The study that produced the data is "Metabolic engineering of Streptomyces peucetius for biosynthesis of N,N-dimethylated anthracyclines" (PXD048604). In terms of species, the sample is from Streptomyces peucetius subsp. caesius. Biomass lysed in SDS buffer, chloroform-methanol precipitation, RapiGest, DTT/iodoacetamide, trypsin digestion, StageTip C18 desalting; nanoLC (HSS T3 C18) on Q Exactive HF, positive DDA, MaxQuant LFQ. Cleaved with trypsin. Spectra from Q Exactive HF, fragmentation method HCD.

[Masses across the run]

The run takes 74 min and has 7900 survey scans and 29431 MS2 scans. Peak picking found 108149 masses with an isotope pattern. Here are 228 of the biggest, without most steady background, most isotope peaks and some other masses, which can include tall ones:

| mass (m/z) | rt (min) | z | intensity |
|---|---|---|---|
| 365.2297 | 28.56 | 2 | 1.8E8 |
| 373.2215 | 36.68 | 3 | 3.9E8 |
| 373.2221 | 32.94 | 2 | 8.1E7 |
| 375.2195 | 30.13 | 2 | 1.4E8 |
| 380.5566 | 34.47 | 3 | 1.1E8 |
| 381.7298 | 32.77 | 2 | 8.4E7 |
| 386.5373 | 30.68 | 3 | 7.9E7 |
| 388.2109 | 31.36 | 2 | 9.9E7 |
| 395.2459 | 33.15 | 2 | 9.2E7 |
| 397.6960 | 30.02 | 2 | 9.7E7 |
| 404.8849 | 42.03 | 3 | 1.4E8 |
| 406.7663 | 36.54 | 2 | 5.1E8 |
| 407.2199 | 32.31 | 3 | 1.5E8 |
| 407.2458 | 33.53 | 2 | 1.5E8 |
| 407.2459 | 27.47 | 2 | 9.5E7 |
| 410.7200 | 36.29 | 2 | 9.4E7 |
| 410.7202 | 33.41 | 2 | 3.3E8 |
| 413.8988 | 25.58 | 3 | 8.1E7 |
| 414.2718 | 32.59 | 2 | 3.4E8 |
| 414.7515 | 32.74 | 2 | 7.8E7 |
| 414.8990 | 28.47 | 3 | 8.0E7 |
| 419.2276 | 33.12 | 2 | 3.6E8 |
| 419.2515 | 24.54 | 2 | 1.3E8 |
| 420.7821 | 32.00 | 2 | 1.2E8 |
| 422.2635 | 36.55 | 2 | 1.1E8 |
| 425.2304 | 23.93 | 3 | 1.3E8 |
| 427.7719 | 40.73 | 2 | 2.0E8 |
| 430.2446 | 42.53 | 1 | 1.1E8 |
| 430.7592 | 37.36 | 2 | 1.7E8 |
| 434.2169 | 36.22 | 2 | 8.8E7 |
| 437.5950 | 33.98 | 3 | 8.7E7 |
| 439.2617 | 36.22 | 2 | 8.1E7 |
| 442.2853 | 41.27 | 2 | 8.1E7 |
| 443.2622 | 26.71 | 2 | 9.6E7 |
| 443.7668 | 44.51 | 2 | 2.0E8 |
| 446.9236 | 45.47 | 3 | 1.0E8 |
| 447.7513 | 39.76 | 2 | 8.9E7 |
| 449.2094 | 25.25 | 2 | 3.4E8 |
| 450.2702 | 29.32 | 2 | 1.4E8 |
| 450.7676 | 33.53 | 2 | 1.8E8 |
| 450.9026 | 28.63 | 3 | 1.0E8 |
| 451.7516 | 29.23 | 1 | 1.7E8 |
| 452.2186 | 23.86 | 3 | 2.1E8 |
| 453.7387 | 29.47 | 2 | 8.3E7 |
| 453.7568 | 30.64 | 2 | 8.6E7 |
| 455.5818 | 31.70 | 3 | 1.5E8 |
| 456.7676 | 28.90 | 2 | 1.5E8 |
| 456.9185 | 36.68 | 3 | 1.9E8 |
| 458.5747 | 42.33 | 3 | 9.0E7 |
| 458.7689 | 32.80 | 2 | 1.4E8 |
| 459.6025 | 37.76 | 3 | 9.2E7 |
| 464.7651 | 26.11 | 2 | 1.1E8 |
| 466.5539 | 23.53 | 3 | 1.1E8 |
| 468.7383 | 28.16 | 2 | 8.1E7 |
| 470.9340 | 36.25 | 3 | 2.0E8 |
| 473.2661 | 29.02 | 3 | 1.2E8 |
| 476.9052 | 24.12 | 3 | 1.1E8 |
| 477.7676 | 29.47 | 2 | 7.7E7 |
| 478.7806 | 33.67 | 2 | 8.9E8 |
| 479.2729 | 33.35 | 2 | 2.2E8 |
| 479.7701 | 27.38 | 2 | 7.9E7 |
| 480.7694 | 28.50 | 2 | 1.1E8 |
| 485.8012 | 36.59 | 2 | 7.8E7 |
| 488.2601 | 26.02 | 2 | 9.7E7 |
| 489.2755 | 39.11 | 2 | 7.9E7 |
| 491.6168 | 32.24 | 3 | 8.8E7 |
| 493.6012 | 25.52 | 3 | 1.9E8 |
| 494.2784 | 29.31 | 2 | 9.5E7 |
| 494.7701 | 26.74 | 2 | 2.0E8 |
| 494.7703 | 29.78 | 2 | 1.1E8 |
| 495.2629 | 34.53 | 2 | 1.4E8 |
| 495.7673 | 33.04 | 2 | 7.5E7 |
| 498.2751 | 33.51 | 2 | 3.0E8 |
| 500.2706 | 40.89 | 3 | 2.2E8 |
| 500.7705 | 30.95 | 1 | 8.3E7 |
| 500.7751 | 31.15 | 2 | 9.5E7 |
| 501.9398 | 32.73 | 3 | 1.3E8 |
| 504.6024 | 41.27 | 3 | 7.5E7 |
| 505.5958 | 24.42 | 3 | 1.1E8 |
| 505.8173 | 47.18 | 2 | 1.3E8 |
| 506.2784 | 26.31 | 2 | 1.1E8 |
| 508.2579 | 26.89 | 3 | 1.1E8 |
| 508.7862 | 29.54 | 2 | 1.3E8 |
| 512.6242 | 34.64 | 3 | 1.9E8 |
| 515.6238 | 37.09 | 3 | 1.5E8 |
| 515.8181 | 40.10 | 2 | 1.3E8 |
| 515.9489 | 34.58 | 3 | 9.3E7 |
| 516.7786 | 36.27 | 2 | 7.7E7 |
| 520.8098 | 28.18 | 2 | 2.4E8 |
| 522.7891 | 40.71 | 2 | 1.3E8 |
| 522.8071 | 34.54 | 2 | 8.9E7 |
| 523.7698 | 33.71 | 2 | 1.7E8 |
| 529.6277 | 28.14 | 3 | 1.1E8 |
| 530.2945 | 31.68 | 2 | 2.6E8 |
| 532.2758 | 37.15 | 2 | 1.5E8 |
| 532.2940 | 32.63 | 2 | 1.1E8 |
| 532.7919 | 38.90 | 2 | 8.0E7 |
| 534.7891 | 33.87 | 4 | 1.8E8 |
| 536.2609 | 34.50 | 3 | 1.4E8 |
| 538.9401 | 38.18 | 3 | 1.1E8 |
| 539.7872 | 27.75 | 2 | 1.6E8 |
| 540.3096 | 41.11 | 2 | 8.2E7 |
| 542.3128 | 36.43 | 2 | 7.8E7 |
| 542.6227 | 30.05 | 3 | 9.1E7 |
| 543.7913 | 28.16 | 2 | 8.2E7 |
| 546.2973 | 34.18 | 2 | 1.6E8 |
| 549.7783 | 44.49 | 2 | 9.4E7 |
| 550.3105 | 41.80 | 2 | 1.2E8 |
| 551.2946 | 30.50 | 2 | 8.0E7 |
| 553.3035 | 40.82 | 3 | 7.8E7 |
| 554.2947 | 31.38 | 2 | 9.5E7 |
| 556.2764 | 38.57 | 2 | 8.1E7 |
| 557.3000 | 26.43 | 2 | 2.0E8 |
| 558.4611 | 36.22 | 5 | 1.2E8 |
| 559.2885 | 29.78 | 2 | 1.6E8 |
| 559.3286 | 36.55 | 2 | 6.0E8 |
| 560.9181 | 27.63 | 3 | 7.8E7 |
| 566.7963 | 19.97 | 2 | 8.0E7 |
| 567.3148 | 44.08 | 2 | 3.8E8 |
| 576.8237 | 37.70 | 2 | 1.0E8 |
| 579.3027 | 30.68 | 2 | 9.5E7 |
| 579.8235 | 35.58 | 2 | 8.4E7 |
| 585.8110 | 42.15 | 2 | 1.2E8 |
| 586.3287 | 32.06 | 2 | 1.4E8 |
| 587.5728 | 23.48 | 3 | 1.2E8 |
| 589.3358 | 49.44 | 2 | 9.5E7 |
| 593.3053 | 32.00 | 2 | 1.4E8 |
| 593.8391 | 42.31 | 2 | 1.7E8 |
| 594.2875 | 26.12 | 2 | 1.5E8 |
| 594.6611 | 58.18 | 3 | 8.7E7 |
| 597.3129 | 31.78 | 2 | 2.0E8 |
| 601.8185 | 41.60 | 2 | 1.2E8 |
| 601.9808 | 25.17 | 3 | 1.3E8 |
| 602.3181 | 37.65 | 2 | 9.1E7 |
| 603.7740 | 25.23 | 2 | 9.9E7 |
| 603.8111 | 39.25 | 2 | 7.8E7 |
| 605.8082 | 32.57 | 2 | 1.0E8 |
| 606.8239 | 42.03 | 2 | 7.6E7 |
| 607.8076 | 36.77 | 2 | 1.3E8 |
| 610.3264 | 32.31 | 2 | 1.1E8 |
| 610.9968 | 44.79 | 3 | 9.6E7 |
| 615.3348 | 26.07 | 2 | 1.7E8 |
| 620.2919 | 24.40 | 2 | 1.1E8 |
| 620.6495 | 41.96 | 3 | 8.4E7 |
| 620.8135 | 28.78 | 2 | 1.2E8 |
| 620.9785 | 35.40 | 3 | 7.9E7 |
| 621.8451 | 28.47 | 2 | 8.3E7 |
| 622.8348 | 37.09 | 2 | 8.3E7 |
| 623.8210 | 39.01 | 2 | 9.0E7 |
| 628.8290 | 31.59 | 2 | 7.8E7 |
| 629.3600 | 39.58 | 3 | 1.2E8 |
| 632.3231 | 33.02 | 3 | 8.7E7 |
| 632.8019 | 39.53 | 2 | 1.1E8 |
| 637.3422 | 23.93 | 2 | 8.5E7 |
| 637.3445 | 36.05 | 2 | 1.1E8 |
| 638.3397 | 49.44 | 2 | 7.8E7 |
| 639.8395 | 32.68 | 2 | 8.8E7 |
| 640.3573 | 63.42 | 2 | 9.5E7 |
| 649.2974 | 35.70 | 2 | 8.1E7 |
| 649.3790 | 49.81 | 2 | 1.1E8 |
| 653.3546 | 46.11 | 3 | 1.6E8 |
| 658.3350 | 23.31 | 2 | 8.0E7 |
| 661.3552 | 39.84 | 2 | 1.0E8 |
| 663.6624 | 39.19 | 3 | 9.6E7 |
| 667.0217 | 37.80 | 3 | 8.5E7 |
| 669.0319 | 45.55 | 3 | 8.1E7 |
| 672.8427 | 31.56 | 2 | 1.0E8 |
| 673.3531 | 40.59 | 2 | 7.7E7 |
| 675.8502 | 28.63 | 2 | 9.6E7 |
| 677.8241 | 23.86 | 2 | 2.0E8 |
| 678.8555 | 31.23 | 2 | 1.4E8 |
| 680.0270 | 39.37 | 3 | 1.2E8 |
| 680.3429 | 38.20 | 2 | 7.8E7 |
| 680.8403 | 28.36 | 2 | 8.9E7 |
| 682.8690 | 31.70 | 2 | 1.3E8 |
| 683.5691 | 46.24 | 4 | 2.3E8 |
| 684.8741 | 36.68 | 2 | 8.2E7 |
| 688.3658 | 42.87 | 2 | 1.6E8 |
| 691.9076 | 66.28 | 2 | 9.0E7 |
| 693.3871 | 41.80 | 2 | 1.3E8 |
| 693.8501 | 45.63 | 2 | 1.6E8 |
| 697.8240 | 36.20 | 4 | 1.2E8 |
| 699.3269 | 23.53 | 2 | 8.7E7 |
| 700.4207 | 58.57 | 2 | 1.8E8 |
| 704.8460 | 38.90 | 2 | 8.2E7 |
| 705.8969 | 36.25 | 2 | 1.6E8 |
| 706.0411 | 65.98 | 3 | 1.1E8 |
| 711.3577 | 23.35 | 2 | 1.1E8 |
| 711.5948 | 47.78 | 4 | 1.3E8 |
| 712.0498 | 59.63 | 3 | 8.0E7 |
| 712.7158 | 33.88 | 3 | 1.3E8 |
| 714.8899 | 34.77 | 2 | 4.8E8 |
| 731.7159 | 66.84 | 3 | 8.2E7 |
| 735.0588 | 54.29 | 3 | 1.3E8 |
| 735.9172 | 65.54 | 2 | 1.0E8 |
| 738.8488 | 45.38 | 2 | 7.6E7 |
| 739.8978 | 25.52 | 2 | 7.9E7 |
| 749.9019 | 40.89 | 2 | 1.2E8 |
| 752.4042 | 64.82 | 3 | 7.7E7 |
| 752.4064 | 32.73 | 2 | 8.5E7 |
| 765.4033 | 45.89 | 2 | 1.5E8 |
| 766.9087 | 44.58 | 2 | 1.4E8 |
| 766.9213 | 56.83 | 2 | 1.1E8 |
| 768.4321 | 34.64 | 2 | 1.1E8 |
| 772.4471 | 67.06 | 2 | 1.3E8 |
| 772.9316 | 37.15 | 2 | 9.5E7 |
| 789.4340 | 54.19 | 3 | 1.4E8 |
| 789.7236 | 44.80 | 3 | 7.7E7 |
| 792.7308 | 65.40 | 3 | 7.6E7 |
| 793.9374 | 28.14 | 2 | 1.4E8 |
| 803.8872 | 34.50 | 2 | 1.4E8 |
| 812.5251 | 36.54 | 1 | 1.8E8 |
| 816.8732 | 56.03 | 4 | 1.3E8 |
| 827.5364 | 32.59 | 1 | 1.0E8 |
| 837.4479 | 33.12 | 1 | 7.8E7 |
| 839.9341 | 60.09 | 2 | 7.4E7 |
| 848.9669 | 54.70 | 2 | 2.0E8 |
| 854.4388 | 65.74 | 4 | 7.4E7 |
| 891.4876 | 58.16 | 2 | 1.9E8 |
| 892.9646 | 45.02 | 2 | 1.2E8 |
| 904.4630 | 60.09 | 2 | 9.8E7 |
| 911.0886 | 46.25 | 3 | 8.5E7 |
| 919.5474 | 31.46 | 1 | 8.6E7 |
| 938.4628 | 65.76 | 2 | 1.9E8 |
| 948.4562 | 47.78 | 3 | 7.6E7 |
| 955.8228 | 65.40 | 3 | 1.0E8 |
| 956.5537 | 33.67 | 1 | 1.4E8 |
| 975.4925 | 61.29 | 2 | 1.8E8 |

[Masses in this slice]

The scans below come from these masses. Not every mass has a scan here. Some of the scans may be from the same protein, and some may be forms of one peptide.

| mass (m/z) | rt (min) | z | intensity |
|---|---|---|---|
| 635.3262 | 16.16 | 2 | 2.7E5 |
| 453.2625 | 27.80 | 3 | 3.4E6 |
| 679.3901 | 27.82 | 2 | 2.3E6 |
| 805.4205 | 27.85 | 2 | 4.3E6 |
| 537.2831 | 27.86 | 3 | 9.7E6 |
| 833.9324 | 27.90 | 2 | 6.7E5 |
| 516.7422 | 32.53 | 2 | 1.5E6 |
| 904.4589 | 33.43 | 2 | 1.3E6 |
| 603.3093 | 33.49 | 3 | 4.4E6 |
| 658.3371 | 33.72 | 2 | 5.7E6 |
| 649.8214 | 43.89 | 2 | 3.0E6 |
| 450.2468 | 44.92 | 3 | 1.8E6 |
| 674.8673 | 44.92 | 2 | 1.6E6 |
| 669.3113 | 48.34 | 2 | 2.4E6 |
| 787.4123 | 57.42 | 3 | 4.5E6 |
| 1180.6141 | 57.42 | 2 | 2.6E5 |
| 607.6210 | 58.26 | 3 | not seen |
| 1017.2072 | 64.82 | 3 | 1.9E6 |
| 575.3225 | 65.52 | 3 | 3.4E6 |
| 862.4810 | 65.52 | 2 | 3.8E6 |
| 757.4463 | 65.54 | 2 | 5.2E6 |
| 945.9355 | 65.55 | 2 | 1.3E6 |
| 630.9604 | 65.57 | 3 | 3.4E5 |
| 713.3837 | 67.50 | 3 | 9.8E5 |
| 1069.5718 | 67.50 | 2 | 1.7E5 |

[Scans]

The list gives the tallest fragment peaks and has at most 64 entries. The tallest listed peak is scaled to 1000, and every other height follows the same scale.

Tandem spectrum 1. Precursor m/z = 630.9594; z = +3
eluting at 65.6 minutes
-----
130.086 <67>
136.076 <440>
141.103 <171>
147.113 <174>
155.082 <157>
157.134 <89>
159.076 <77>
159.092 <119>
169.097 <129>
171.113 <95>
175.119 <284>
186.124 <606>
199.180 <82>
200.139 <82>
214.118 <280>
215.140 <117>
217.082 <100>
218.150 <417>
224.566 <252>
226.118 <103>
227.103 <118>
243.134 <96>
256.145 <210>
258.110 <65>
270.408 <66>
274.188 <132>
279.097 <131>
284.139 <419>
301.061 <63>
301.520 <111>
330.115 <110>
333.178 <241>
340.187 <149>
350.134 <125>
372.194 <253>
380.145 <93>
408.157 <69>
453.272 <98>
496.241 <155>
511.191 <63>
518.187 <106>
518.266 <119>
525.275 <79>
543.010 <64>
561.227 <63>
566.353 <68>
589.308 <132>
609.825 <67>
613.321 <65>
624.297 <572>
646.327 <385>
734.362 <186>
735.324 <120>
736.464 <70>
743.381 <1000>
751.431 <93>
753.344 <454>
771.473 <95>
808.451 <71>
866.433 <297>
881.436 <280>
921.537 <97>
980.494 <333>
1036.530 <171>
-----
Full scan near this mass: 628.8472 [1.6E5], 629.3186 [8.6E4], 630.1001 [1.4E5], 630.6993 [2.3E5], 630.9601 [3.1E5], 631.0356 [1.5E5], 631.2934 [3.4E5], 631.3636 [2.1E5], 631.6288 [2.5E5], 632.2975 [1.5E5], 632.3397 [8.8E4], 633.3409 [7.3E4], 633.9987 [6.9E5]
Matches: {"NVMSEYMGLIEGAYDAK": "very strong, 99%"}
Protein: Homogentisate 1,2-dioxygenase (hmgA, A0ABY6I5Z8)
Labelled peaks: 130.09: y1-NH3, 136.08: imm(Y), 147.11: y1, 186.12: a2, 200.14: y2-H2O, 214.12: b2, 218.15: y2, 258.11: internal EGA, 284.14: y5++, 333.18: y3, 350.13: internal AYD, 380.15: internal SEY, 496.24: y4, 561.23: b5, 624.30: y6, 735.32: y7-H2O, 753.34: y7, 866.43: y8, 1036.53: y10

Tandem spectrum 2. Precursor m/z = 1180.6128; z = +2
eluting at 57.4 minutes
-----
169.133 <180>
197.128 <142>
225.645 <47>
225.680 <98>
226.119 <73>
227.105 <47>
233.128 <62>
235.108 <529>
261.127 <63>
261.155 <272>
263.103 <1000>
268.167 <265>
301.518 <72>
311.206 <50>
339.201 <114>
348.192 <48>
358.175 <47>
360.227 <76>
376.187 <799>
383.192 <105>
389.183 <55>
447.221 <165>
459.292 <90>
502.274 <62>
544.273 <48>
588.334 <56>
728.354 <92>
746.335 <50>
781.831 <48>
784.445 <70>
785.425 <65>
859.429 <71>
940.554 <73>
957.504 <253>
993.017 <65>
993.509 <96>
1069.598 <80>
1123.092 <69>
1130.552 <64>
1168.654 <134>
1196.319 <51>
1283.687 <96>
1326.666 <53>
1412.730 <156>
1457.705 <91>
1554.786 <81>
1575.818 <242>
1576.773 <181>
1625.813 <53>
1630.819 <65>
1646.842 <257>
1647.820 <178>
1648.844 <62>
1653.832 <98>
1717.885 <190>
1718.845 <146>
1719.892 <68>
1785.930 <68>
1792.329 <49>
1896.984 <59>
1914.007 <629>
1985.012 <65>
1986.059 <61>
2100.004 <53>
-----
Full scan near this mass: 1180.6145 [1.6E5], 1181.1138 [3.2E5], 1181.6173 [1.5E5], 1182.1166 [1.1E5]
Matches: {"DFLAPVAAYEDVERPVEVVNK": "very strong, 99%"}
Protein: Homogentisate 1,2-dioxygenase (hmgA, A0ABY6I5Z8)
Labelled peaks: 169.13: internal PV-CO, 197.13: internal PV, 235.11: a2, 261.16: y2, 263.10: b2, 268.17: internal APV, 339.20: internal APVA, 348.19: a3, 358.18: b3-H2O, 360.23: y3, 376.19: b3, 447.22: b4, 459.29: y4, 544.27: b5, 588.33: y5, 784.45: y7, 785.43: b8, 859.43: y15++, 940.55: y8, 957.50: y17++, 993.02: y18++, 1069.60: y9, 1123.09: y20++, 1168.65: y10, 1283.69: y11, 1412.73: y12, 1575.82: y13, 1576.77: b14, 1646.84: y14, 1717.89: y15, 1896.98: y17-NH3, 1914.01: y17, 1985.01: y18

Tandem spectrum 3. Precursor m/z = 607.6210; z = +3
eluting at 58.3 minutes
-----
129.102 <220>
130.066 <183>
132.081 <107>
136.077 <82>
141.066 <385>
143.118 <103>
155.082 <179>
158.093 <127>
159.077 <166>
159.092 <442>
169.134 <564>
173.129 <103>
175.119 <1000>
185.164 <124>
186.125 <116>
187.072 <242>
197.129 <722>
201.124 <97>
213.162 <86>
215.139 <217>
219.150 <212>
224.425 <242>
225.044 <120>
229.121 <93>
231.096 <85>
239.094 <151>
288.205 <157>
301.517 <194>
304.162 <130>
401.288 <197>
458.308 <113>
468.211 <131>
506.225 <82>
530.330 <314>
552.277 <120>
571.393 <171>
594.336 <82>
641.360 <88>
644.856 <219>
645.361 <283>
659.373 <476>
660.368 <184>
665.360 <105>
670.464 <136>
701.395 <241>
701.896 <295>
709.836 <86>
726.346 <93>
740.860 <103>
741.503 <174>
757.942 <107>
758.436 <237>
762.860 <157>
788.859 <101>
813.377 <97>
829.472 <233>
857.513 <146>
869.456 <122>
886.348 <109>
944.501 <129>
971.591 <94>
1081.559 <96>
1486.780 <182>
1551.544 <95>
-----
Matches: not identified

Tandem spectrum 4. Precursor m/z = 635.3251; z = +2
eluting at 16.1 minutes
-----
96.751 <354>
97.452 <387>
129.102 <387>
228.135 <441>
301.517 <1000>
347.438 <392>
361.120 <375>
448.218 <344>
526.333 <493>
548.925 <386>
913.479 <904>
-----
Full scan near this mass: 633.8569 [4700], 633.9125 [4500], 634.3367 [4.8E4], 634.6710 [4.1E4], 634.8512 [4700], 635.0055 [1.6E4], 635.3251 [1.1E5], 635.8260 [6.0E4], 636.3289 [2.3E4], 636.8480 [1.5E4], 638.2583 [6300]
Matches: {"AGVEGGGTDGPPKK": "weak, 60%"}
Labelled peaks: 129.10: y1-H2O, 228.14: b3, 526.33: y5, 913.48: y10

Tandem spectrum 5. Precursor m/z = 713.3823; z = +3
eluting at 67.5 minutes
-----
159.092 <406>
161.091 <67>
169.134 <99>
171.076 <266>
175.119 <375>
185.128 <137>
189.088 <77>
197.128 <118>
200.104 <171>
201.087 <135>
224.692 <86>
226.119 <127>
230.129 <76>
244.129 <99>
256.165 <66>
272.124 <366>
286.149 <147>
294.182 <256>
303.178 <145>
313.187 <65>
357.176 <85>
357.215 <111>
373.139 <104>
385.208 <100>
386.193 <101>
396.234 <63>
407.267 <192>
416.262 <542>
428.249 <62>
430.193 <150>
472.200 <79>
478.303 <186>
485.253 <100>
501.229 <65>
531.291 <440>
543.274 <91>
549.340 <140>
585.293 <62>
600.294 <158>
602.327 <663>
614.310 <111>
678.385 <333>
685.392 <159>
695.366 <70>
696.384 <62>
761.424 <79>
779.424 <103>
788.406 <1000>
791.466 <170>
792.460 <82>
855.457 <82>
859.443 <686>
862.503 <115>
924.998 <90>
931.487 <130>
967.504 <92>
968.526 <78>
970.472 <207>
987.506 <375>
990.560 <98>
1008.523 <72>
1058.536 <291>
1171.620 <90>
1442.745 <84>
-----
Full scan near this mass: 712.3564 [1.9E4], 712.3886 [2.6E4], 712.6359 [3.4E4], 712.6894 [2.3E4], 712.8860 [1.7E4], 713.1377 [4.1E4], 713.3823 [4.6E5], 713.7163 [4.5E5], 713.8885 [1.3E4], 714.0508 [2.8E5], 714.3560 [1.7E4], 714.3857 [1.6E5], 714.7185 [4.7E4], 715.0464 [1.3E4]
Matches: {"STTPPVLAAELAQAWADIQR": "very strong, 99%"}
Protein: SprT-like domain-containing protein (OGH68_26530, A0ABY6ICD3)
Labelled peaks: 159.09: imm(W), 161.09: a2, 169.13: internal PV-CO, 171.08: b2-H2O, 175.12: y1, 185.13: internal LA, 189.09: b2, 197.13: internal PV, 200.10: internal AQ, 201.09: internal AE, 256.17: internal LAA, 272.12: b3-H2O, 286.15: y2-NH3, 294.18: internal PPV, 303.18: y2, 313.19: internal LAQ, 357.18: internal DIQ, 385.21: internal LAAE, 386.19: y6-NH3++, 407.27: internal PPVL, 416.26: y3, 478.30: internal PPVLA, 485.25: y8-H2O++, 531.29: y4, 549.34: internal PPVLAA, 585.29: y5-NH3, 602.33: y5, 678.39: b7-H2O, 696.38: b7, 788.41: y6, 859.44: y7, 925.00: y17++, 967.50: b10, 970.47: y8-NH3, 987.51: y8, 1058.54: y9, 1171.62: y10, 1442.75: y13

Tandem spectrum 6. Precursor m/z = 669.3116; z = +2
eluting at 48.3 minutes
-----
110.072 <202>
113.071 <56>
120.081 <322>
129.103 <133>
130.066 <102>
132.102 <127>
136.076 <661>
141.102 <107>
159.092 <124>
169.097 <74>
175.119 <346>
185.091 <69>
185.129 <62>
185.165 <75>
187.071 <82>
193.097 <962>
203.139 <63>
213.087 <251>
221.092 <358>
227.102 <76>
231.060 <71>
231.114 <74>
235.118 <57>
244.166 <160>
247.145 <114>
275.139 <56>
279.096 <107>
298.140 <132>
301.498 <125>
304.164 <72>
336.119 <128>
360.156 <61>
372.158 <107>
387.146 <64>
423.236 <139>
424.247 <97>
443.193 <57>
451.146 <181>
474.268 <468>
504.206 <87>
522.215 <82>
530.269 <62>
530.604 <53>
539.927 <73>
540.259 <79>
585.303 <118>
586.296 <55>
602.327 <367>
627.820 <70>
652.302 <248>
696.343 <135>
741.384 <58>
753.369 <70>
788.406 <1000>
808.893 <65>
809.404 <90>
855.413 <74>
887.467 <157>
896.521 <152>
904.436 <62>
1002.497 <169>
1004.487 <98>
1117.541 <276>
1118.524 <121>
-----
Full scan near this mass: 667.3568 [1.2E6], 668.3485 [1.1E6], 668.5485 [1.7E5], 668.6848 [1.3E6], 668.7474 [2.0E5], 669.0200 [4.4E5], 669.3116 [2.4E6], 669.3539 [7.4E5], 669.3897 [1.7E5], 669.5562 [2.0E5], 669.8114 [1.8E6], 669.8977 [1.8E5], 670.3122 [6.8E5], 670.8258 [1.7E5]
Matches: {"GYDDVWQGLER": "very strong, 99%"}
Protein: Homogentisate 1,2-dioxygenase (hmgA, A0ABY6I5Z8)
Labelled peaks: 136.08: imm(Y), 159.09: imm(W), 175.12: y1, 193.10: a2, 221.09: b2, 231.06: internal DD, 279.10: internal YD, 304.16: y2, 336.12: b3, 451.15: b4, 474.27: y4, 585.30: y5-NH3, 602.33: y5, 788.41: y6, 887.47: y7, 1002.50: y8, 1117.54: y9

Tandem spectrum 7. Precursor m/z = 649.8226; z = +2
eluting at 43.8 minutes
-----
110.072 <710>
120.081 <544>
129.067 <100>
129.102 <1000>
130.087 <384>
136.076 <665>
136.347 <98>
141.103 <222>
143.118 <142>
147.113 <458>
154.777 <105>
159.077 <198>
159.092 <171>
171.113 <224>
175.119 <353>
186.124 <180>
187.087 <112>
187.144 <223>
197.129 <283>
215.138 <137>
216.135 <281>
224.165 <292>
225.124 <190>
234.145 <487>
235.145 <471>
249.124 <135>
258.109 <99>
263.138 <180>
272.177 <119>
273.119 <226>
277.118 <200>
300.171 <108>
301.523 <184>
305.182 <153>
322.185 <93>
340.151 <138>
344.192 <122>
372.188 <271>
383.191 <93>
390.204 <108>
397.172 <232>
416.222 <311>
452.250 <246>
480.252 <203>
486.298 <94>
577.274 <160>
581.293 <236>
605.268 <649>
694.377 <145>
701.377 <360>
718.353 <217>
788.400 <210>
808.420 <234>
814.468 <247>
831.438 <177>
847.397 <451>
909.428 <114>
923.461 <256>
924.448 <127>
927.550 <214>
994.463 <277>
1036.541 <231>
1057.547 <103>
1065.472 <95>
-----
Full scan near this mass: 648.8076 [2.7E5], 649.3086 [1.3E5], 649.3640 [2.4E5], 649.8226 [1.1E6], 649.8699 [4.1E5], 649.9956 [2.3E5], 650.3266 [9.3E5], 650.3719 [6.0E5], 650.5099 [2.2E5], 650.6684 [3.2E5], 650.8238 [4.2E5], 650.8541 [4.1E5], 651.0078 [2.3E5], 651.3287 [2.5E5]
Matches: {"(-17.03)-QLDGAHIEFASK": "very strong, 99%"}
Labelled peaks: 110.07: imm(H), 120.08: imm(F), 129.07: internal GA, 129.10: y1-H2O, 130.09: y1-NH3, 147.11: y1, 159.08: internal AS, 197.13: a2, 216.14: y2-H2O, 225.12: b2, 234.15: y2, 249.12: internal EF-CO, 277.12: internal EF, 305.18: y3, 340.15: b3, 390.20: internal IEF, 397.17: b4, 416.22: y7++, 452.25: y4, 480.25: y9++, 577.27: a6, 581.29: y5, 605.27: b6, 694.38: y6, 718.35: b7, 831.44: y7, 847.40: b8, 994.46: b9

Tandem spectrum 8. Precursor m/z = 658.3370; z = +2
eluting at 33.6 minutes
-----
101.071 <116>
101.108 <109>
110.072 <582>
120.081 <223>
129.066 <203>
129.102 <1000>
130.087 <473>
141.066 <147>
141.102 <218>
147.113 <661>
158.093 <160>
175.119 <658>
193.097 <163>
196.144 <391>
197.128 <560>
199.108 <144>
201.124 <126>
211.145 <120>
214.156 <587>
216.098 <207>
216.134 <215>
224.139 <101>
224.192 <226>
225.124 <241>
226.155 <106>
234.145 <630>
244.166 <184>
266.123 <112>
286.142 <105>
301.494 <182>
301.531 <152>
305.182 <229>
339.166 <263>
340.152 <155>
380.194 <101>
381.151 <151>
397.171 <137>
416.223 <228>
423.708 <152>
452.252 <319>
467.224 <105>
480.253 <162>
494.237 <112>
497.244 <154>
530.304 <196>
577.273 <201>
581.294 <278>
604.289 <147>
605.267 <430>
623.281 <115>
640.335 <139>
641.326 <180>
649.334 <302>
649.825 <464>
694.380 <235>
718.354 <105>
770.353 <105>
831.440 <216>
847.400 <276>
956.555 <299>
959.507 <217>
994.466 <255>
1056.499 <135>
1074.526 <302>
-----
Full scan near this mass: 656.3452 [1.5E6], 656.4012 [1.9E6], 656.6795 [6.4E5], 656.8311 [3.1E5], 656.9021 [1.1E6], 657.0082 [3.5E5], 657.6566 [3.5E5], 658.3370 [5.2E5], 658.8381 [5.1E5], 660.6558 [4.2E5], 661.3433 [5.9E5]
Compared with scan 7, the neutral mass is about 17.03 Da heavier. Recurring here: scan 7's y2, y3, y4, y5, y6, y7, y7++ and y9++.
Matches: {"QLDGAHIEFASK": "very strong, 99%"}
Labelled peaks: 101.07: a1, 101.11: imm(K), 110.07: imm(H), 120.08: imm(F), 129.07: internal GA, 129.10: y1-H2O, 130.09: y1-NH3, 147.11: y1, 214.16: a2, 216.13: y2-H2O, 224.14: b2-H2O, 225.12: b2-NH3, 234.15: y2, 266.12: internal GAH, 286.14: internal LDG, 305.18: y3, 339.17: b3-H2O, 340.15: b3-NH3, 380.19: internal HIE, 381.15: internal DGAH, 397.17: b4-NH3, 416.22: y7++, 423.71: b8-H2O++, 452.25: y4, 467.22: b5-H2O, 480.25: y9++, 497.24: b9-H2O++, 581.29: y5, 604.29: b6-H2O, 605.27: b6-NH3, 649.33: p-H2O++, 649.83: p-NH3++, 694.38: y6, 718.35: b7-NH3, 831.44: y7, 847.40: b8-NH3, 959.51: y9, 994.47: b9-NH3, 1074.53: y10

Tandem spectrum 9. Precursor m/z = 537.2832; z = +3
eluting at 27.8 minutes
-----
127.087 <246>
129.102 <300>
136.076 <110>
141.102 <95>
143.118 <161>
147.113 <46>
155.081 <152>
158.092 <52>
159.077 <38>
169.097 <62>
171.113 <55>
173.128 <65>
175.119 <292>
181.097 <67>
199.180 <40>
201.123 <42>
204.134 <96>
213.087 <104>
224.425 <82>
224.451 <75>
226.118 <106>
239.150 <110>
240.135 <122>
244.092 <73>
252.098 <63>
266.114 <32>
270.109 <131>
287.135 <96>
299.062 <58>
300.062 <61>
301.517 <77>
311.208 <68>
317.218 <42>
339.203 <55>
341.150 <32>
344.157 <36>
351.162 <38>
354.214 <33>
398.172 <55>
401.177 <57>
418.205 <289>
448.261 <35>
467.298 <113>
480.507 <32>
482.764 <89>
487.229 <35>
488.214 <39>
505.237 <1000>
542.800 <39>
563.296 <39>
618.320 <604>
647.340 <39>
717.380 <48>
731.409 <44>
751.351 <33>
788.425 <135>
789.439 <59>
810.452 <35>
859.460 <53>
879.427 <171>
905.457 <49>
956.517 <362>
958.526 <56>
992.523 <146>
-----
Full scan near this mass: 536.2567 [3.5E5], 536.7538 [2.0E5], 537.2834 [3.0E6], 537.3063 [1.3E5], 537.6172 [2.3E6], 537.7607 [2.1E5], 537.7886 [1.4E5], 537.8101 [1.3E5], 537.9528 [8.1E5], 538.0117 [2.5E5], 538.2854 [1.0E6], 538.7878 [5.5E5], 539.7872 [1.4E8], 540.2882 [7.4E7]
Matches: {"GPDQQKPAGILSGGER": "very strong, 99%"}
Labelled peaks: 127.09: a2, 141.10: internal PA-CO, 143.12: internal GI-CO, 155.08: b2, 158.09: y1-NH3, 169.10: internal PA, 171.11: internal GI, 173.13: internal LS-CO, 175.12: y1, 181.10: y3++, 201.12: internal LS, 213.09: internal PD, 226.12: internal PAG, 244.09: internal DQ, 252.10: b3-H2O, 270.11: b3, 287.14: y2-NH3, 339.20: internal PAGI, 344.16: y3-NH3, 354.21: internal QKP, 398.17: b4, 401.18: y4-NH3, 418.21: y4, 487.23: y5-H2O, 488.21: y5-NH3, 505.24: y5, 542.80: y11++, 618.32: y6, 731.41: y7, 788.43: y8, 859.46: y9, 879.43: b9, 956.52: y10, 992.52: b10

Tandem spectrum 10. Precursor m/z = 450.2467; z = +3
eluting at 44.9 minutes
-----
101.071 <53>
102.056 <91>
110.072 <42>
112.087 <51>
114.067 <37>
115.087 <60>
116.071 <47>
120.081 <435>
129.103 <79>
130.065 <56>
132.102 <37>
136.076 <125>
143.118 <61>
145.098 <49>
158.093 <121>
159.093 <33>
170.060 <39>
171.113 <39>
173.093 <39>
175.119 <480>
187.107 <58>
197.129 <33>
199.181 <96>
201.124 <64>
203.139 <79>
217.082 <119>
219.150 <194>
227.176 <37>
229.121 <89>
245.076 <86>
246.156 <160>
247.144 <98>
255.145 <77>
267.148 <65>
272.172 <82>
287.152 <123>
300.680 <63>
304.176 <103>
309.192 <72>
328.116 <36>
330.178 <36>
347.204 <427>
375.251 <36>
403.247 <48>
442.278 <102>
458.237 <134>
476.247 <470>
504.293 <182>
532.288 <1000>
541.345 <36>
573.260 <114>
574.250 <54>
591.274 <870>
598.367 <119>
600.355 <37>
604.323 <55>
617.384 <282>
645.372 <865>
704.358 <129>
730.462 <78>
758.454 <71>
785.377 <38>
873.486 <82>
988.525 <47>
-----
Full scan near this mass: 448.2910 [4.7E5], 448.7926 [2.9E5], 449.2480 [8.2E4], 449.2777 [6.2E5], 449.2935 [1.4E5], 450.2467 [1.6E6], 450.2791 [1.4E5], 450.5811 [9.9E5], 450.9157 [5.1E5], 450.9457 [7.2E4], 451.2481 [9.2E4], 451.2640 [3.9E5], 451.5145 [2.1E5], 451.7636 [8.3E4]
Matches: {"FRVELLDETAR": "very strong, 99%"}
Protein: Homogentisate 1,2-dioxygenase (hmgA, A0ABY6I5Z8)
Labelled peaks: 102.06: imm(E), 112.09: imm(R-NH3), 120.08: imm(F), 145.10: internal TA-CO, 158.09: y1-NH3, 173.09: internal TA, 175.12: y1, 199.18: internal LL-CO, 201.12: internal VE-CO, 217.08: internal DE-CO, 227.18: internal LL, 229.12: internal VE, 245.08: internal DE, 246.16: y2, 287.15: b2-NH3, 304.18: b2, 330.18: y3-NH3, 347.20: y3, 375.25: a3, 403.25: b3, 458.24: y4-H2O, 476.25: y4, 504.29: a4, 532.29: b4, 573.26: y5-H2O, 574.25: y5-NH3, 591.27: y5, 645.37: b5, 704.36: y6, 730.46: a6, 758.45: b6, 873.49: b7

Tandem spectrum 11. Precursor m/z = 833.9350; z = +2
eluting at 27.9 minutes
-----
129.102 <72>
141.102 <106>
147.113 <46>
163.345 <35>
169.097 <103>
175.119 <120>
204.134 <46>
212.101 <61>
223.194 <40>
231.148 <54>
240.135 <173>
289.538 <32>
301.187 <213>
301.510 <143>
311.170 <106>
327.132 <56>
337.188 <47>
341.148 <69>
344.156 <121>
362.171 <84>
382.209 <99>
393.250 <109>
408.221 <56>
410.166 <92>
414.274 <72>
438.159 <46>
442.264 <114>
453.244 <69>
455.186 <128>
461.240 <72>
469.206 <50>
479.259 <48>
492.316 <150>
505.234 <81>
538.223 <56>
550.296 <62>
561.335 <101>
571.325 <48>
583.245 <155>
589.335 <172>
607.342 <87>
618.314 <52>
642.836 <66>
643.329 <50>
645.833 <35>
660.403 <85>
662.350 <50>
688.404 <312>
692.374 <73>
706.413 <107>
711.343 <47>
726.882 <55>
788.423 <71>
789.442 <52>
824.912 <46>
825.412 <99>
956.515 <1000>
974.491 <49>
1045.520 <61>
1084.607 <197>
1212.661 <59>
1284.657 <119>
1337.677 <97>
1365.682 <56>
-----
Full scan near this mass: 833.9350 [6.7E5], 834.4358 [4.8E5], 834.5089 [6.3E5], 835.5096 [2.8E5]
Compared with scan 9, this peptide measures about 57.03 Da heavier. Recurring here: scan 9's y1, y5, y6, y8 and y10. Moved by the same mass: that scan's b3 to 327.13.
Matches: {"(+57.02)-GPDQQKPAGILSGGER": "moderate, 70%"}
Labelled peaks: 175.12: y1, 212.10: b2, 327.13: b3, 344.16: y3-NH3, 438.16: b4-NH3, 455.19: b4, 469.21: internal PDQQ, 505.23: y5, 583.25: b5, 618.31: y6, 662.35: y13-NH3++, 711.34: b6, 788.42: y8, 824.91: p-H2O++, 825.41: p-NH3++, 956.52: y10, 1084.61: y11, 1212.66: y12

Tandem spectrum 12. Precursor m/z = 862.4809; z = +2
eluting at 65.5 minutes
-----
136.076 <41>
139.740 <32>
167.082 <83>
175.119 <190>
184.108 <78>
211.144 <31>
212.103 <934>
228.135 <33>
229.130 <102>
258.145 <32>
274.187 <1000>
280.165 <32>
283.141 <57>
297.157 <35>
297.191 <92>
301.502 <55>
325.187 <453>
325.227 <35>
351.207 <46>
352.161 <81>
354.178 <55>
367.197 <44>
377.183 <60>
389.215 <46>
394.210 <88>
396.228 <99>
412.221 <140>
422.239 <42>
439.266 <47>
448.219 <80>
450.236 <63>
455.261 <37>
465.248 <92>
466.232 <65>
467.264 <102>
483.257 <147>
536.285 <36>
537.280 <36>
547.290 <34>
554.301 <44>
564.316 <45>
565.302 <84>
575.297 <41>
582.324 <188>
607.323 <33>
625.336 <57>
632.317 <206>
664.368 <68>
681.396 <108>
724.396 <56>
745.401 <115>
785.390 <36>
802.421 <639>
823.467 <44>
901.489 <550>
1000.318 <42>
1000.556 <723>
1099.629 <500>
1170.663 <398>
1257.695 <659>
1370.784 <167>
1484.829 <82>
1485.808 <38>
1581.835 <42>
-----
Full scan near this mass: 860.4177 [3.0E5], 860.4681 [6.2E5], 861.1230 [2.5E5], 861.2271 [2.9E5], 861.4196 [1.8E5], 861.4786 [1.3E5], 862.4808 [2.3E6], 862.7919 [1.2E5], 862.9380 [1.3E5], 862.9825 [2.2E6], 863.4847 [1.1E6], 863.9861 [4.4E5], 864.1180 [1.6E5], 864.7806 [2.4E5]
Matches: {"AAPNLSAVVVGLGWDVR": "very strong, 99%"}
Labelled peaks: 175.12: y1, 184.11: internal PN-CO, 212.10: internal PN, 228.14: internal NL, 258.15: internal SAV, 274.19: y2, 283.14: internal APN, 325.19: internal PNL, 354.18: b4, 389.22: y3, 396.23: internal APNL, 412.22: internal PNLS, 439.27: a5, 450.24: b5-NH3, 467.26: b5, 483.26: internal PNLSA, 536.29: b6-H2O, 554.30: b6, 575.30: y4, 582.32: internal PNLSAV, 607.32: b7-H2O, 625.34: b7, 632.32: y5, 724.40: b8, 745.40: y6, 785.39: y7-NH3, 802.42: y7, 823.47: b9, 901.49: y8, 1000.56: y9, 1099.63: y10, 1170.66: y11, 1257.70: y12, 1370.78: y13, 1484.83: y14

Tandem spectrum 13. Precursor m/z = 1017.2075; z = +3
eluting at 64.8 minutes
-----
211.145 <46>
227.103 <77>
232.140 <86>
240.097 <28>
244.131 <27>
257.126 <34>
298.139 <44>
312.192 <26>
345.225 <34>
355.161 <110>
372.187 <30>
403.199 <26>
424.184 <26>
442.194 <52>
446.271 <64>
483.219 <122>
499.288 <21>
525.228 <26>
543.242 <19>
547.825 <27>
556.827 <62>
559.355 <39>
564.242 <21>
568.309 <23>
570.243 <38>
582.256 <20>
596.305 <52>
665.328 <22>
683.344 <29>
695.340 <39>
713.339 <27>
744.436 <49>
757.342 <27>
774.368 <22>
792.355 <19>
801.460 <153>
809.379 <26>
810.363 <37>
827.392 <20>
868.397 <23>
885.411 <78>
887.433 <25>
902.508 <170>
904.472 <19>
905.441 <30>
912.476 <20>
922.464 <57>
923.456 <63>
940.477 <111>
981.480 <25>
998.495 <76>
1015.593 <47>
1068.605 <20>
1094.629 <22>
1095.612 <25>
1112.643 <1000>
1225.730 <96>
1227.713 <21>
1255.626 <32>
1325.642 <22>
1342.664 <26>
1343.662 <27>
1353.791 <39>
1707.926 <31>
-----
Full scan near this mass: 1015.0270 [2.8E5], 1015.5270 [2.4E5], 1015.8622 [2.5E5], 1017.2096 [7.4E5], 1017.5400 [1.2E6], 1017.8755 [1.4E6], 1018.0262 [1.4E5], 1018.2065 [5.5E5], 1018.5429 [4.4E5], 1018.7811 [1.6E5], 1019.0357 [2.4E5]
Matches: {"SGPEATGLNLPAFSPEQQLPLTGGQITIGR": "very strong, 99%"}
Labelled peaks: 211.15: internal LP, 227.10: internal PE, 232.14: y2, 257.13: internal QQ, 298.14: internal PEA, 312.19: internal PLT, 345.23: y3, 355.16: internal PEQ, 403.20: internal PAFS, 424.18: b5-H2O, 442.19: b5, 446.27: y4, 483.22: internal PEQQ, 499.29: y10-H2O++, 525.23: b6-H2O, 543.24: b6, 547.83: y11-H2O++, 556.83: y11++, 559.36: y5, 582.26: b7-H2O, 596.31: internal PEQQL, 695.34: b8-H2O, 744.44: y7, 801.46: y8, 809.38: b9-H2O, 810.36: b9-NH3, 827.39: b9, 902.51: y9, 912.48: a10, 922.46: b10-H2O, 923.46: b10-NH3, 940.48: b10, 1015.59: y10, 1094.63: y11-H2O, 1095.61: y11-NH3, 1112.64: y11, 1225.73: y12, 1255.63: b13, 1325.64: b14-NH3, 1342.66: b14, 1343.66: b14 isotope, 1353.79: y13, 1707.93: y16

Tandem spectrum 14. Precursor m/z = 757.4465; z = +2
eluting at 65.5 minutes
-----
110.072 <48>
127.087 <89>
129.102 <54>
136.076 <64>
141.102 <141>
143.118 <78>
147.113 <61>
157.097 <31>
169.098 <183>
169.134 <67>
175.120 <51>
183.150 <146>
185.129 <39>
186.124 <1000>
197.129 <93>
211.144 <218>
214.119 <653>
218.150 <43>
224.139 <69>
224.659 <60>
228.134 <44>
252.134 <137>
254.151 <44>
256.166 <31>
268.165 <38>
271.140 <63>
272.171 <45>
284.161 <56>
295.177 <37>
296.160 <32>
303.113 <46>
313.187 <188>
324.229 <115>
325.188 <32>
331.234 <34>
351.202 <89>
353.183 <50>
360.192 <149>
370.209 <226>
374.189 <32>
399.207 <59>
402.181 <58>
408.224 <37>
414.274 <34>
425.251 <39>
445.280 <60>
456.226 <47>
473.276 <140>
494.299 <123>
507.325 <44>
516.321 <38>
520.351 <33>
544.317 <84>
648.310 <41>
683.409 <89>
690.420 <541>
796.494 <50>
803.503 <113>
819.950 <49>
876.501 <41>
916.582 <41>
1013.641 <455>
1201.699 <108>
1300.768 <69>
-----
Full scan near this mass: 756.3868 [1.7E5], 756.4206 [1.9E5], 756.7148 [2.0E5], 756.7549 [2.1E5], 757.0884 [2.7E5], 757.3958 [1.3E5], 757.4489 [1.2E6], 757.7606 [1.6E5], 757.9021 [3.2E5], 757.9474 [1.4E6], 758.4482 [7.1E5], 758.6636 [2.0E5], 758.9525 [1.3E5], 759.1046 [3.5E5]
Matches: {"NVVGMPLLPVYLAK": "very strong, 99%"}
Labelled peaks: 129.10: y1-H2O, 136.08: imm(Y), 147.11: y1, 157.10: internal VG, 169.13: internal PV-CO, 183.15: internal PL-CO, 185.13: internal LA, 186.12: a2, 197.13: internal PV, 211.14: internal PL, 214.12: b2, 218.15: y2, 256.17: internal VVG, 295.18: b3-H2O, 296.16: b3-NH3, 313.19: b3, 324.23: internal PLL, 331.23: y3, 353.18: b4-NH3, 360.19: internal PVY, 370.21: b4, 399.21: internal GMPL, 473.28: internal LPVY, 494.30: y4, 507.33: y9++, 520.35: internal PLLPV, 544.32: internal PVYLA, 683.41: internal PLLPVY, 690.42: y6, 803.50: y7, 916.58: y8, 1013.64: y9, 1201.70: y11, 1300.77: y12

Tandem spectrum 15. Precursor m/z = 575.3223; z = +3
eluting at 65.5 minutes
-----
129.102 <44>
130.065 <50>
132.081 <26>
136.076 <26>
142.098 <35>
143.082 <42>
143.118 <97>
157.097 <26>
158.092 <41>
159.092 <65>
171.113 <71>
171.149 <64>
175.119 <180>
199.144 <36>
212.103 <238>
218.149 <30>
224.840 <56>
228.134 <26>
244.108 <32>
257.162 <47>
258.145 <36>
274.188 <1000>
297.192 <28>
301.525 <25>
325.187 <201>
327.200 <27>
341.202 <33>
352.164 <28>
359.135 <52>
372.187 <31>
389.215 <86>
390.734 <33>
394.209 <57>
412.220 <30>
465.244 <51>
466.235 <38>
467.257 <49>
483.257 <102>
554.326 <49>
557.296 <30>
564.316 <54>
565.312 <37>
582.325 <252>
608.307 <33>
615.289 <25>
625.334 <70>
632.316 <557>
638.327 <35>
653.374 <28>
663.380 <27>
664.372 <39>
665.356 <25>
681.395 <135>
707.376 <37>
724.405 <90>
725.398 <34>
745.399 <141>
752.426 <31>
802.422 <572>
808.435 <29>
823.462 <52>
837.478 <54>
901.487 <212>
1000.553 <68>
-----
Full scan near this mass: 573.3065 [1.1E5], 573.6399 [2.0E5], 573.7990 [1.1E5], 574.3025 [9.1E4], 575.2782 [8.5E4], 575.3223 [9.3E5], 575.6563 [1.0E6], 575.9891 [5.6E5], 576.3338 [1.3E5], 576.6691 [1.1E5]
The same neutral mass as scan 12, at another charge and at about the same time. Shared peaks include that scan's y1, y2, y3, y5, y6, y7, y8 and y9.
Matches: {"AAPNLSAVVVGLGWDVR": "very strong, 99%"}
Labelled peaks: 129.10: internal VG-CO, 143.08: b2, 143.12: internal AV-CO, 157.10: internal VG, 158.09: y1-NH3, 159.09: imm(W), 171.11: internal AV, 171.15: internal VV-CO, 175.12: y1, 199.14: internal VV, 212.10: internal PN, 228.13: internal NL, 244.11: internal GW, 257.16: y2-NH3, 258.15: internal SAV, 274.19: y2, 325.19: internal PNL, 359.14: internal GWD, 372.19: y3-NH3, 389.22: y3, 412.22: internal PNLS, 467.26: b5, 483.26: internal PNLSA, 582.33: internal PNLSAV, 608.31: b7-NH3, 615.29: y5-NH3, 625.33: b7, 632.32: y5, 707.38: b8-NH3, 724.41: b8, 745.40: y6, 802.42: y7, 823.46: b9, 901.49: y8, 1000.55: y9

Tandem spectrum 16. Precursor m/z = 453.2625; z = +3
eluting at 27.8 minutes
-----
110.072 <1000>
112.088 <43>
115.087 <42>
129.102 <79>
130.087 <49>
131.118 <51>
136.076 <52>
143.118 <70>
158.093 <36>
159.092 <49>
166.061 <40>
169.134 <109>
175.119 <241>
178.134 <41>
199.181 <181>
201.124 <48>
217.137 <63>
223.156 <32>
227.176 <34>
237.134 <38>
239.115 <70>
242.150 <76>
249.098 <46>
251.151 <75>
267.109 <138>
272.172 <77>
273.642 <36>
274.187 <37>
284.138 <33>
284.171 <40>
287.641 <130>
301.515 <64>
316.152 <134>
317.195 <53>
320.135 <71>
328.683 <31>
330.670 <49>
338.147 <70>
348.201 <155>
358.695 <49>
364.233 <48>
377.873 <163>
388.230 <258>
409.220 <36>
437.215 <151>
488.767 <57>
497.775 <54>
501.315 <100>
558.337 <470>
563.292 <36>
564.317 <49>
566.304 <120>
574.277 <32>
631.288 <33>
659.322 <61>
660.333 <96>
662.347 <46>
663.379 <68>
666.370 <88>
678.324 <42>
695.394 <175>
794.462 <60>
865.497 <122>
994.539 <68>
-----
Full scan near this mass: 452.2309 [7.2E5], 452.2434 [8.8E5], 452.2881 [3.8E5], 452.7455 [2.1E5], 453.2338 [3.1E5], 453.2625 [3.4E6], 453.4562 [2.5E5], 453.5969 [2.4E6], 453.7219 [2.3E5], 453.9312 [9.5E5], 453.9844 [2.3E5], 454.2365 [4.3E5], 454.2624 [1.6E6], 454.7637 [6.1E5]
Matches: {"LLHEAVHGIAAAR": "very strong, 99%"}
Protein: SprT-like domain-containing protein (OGH68_26530, A0ABY6ICD3)
Labelled peaks: 110.07: imm(H), 112.09: imm(R-NH3), 158.09: y1-NH3, 175.12: y1, 199.18: a2, 223.16: internal LH-CO, 227.18: b2, 237.13: internal VH, 239.12: internal HE-CO, 242.15: internal GIA, 249.10: internal HE-H2O, 251.15: internal LH, 267.11: internal HE, 317.20: y3, 320.14: internal HEA-H2O, 338.15: internal HEA, 348.20: y7++, 364.23: b3, 377.87: y11+++, 388.23: y4, 437.22: internal HEAV, 488.77: y10-H2O++, 497.78: y10++, 501.32: y5, 558.34: y6, 564.32: b5, 566.30: y11++, 663.38: b6, 695.39: y7, 794.46: y8, 865.50: y9, 994.54: y10

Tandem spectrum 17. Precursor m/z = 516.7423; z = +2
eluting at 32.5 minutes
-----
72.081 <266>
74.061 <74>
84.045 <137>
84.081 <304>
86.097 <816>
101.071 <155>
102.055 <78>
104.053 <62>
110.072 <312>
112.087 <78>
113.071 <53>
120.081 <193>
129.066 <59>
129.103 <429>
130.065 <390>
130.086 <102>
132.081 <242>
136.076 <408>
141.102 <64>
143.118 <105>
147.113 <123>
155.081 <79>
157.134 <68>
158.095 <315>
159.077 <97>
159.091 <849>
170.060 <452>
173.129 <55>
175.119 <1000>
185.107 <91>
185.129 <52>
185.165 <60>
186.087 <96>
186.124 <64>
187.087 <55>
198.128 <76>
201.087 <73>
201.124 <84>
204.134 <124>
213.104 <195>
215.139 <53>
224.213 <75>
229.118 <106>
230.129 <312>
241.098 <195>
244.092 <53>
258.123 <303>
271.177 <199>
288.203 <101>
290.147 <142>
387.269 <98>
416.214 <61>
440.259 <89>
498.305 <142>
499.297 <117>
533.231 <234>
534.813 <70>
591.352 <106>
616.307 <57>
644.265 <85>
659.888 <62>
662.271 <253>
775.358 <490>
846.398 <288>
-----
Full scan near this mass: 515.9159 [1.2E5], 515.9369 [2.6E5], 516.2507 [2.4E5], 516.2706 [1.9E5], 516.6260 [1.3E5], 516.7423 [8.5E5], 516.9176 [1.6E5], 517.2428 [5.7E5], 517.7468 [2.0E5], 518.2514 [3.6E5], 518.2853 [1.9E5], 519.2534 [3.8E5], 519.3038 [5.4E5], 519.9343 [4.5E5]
Matches: {"WALENEDR": "very strong, 99%"}
Labelled peaks: 84.05: imm(E-H2O), 86.10: imm(L/I), 102.06: imm(E), 112.09: imm(R-NH3), 157.13: internal AL-CO, 159.09: imm(W), 175.12: y1, 185.13: internal AL, 230.13: a2, 244.09: internal EN, 258.12: b2, 290.15: y2, 533.23: y4, 644.27: y5-H2O, 662.27: y5, 775.36: y6, 846.40: y7

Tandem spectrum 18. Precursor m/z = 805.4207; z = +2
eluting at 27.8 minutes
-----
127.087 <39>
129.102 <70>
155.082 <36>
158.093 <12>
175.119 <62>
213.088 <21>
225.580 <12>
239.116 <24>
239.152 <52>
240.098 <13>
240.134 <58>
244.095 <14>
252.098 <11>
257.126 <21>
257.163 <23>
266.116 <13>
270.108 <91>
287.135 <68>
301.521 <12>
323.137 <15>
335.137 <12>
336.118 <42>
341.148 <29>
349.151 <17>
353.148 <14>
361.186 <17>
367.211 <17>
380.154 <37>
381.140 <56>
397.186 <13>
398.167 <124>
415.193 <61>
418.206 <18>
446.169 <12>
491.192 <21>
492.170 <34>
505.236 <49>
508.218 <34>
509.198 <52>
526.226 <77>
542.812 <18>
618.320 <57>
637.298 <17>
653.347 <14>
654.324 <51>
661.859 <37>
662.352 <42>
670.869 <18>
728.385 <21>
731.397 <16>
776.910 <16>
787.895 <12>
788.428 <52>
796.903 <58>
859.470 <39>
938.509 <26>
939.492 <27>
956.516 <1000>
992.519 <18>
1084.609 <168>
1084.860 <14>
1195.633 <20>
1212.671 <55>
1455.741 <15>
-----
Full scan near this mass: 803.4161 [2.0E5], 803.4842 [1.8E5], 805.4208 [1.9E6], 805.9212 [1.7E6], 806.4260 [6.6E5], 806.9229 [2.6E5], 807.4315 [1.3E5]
Same neutral mass as scan 9, in a different charge state and at about the same time. The peaks in common include that scan's y4, y5, y6, y7, y8, y9, y10 and y11++.
Matches: {"GPDQQKPAGILSGGER": "very strong, 99%"}
Labelled peaks: 127.09: a2, 155.08: b2, 158.09: y1-NH3, 175.12: y1, 213.09: internal PD, 244.10: internal DQ, 252.10: b3-H2O, 257.13: internal QQ, 257.16: internal QK, 270.11: b3, 287.14: y2-NH3, 341.15: internal PDQ, 361.19: y3, 380.15: b4-H2O, 381.14: b4-NH3, 398.17: b4, 418.21: y4, 505.24: y5, 508.22: b5-H2O, 509.20: b5-NH3, 526.23: b5, 542.81: y11++, 618.32: y6, 637.30: b6-NH3, 654.32: b6, 661.86: y13-H2O++, 662.35: y13-NH3++, 670.87: y13++, 728.39: y14++, 731.40: y7, 776.91: y15++, 788.43: y8, 796.90: p-NH3++, 859.47: y9, 938.51: y10-H2O, 939.49: y10-NH3, 956.52: y10, 992.52: b10, 1084.61: y11, 1195.63: y12-NH3, 1212.67: y12, 1455.74: y14

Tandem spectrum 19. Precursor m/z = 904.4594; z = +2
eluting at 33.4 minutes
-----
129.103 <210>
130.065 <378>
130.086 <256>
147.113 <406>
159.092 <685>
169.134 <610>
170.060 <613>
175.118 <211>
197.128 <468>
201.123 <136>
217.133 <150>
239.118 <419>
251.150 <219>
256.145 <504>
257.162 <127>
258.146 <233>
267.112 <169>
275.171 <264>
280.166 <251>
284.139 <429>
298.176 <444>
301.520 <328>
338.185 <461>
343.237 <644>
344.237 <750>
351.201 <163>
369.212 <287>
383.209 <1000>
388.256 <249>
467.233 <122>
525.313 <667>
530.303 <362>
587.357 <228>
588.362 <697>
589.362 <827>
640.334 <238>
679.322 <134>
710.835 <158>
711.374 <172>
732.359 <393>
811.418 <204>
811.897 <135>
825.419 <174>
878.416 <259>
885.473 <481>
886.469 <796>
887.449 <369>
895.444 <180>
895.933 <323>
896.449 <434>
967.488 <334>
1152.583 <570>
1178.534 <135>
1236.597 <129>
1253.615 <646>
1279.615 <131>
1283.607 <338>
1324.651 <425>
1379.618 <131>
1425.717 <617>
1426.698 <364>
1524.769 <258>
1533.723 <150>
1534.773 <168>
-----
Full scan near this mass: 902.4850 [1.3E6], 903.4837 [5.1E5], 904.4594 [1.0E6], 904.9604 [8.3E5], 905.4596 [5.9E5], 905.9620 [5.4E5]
Matches: {"WPVTATGQAANADHLQK": "very strong, 99%"}
Protein: Homogentisate 1,2-dioxygenase (hmgA, A0ABY6I5Z8)
Labelled peaks: 129.10: y1-H2O, 130.09: y1-NH3, 147.11: y1, 159.09: imm(W), 169.13: internal PV-CO, 197.13: internal PV, 201.12: internal VT, 251.15: internal HL, 256.15: a2, 257.16: y2-H2O, 258.15: y2-NH3, 275.17: y2, 280.17: internal PVT-H2O, 284.14: b2, 298.18: internal PVT, 369.21: internal PVTA, 383.21: b3, 388.26: y3, 525.31: y4, 640.33: y5, 710.84: b14++, 711.37: y6, 811.42: y16++, 825.42: y7, 895.44: p-H2O++, 895.93: p-NH3++, 896.45: y8, 967.49: y9, 1152.58: y11, 1236.60: y12-NH3, 1253.62: y12, 1283.61: b13, 1324.65: y13, 1425.72: y14, 1524.77: y15, 1533.72: b15

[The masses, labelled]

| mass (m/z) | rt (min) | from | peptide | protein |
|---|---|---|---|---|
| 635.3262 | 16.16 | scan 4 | AGVEGGGTDGPPKK (uncertain) | - |
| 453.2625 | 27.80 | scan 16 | LLHEAVHGIAAAR | SprT-like domain-containing protein (A0ABY6ICD3) |
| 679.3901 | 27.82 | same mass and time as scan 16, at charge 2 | LLHEAVHGIAAAR | SprT-like domain-containing protein (A0ABY6ICD3) |
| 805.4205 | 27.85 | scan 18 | GPDQQKPAGILSGGER | - |
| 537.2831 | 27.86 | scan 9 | GPDQQKPAGILSGGER | - |
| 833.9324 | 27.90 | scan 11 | (+57.02)-GPDQQKPAGILSGGER (uncertain) | - |
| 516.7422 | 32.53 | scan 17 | WALENEDR | - |
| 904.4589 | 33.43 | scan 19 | WPVTATGQAANADHLQK | hmgA |
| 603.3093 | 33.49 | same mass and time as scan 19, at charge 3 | WPVTATGQAANADHLQK | hmgA |
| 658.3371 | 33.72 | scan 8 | QLDGAHIEFASK | - |
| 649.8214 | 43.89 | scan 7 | (-17.03)-QLDGAHIEFASK | - |
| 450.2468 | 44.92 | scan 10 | FRVELLDETAR | hmgA |
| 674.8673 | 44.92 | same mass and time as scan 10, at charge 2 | FRVELLDETAR | hmgA |
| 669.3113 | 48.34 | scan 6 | GYDDVWQGLER | hmgA |
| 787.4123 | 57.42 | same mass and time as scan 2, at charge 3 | DFLAPVAAYEDVERPVEVVNK | hmgA |
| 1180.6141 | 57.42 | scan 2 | DFLAPVAAYEDVERPVEVVNK | hmgA |
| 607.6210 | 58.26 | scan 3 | unknown | - |
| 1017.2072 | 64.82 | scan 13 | SGPEATGLNLPAFSPEQQLPLTGGQITIGR | - |
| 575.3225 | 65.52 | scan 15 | AAPNLSAVVVGLGWDVR | - |
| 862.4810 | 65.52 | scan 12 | AAPNLSAVVVGLGWDVR | - |
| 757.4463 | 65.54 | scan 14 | NVVGMPLLPVYLAK | - |
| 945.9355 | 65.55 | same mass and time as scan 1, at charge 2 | NVMSEYMGLIEGAYDAK | hmgA |
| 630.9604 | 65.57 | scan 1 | NVMSEYMGLIEGAYDAK | hmgA |
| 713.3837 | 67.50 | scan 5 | STTPPVLAAELAQAWADIQR | SprT-like domain-containing protein (A0ABY6ICD3) |
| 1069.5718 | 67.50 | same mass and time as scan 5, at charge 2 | STTPPVLAAELAQAWADIQR | SprT-like domain-containing protein (A0ABY6ICD3) |

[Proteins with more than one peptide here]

- Scans 1, 2, 6, 10 and 19: 5 peptides of Homogentisate 1,2-dioxygenase (hmgA, A0ABY6I5Z8). These scans cover residues 197-207, 236-256, 345-361 and 411-438 of its 442 residues.
- Scans 5 and 16: 2 peptides of SprT-like domain-containing protein (OGH68_26530, A0ABY6ICD3). These scans cover residues 2-21 and 52-64 of its 197 residues.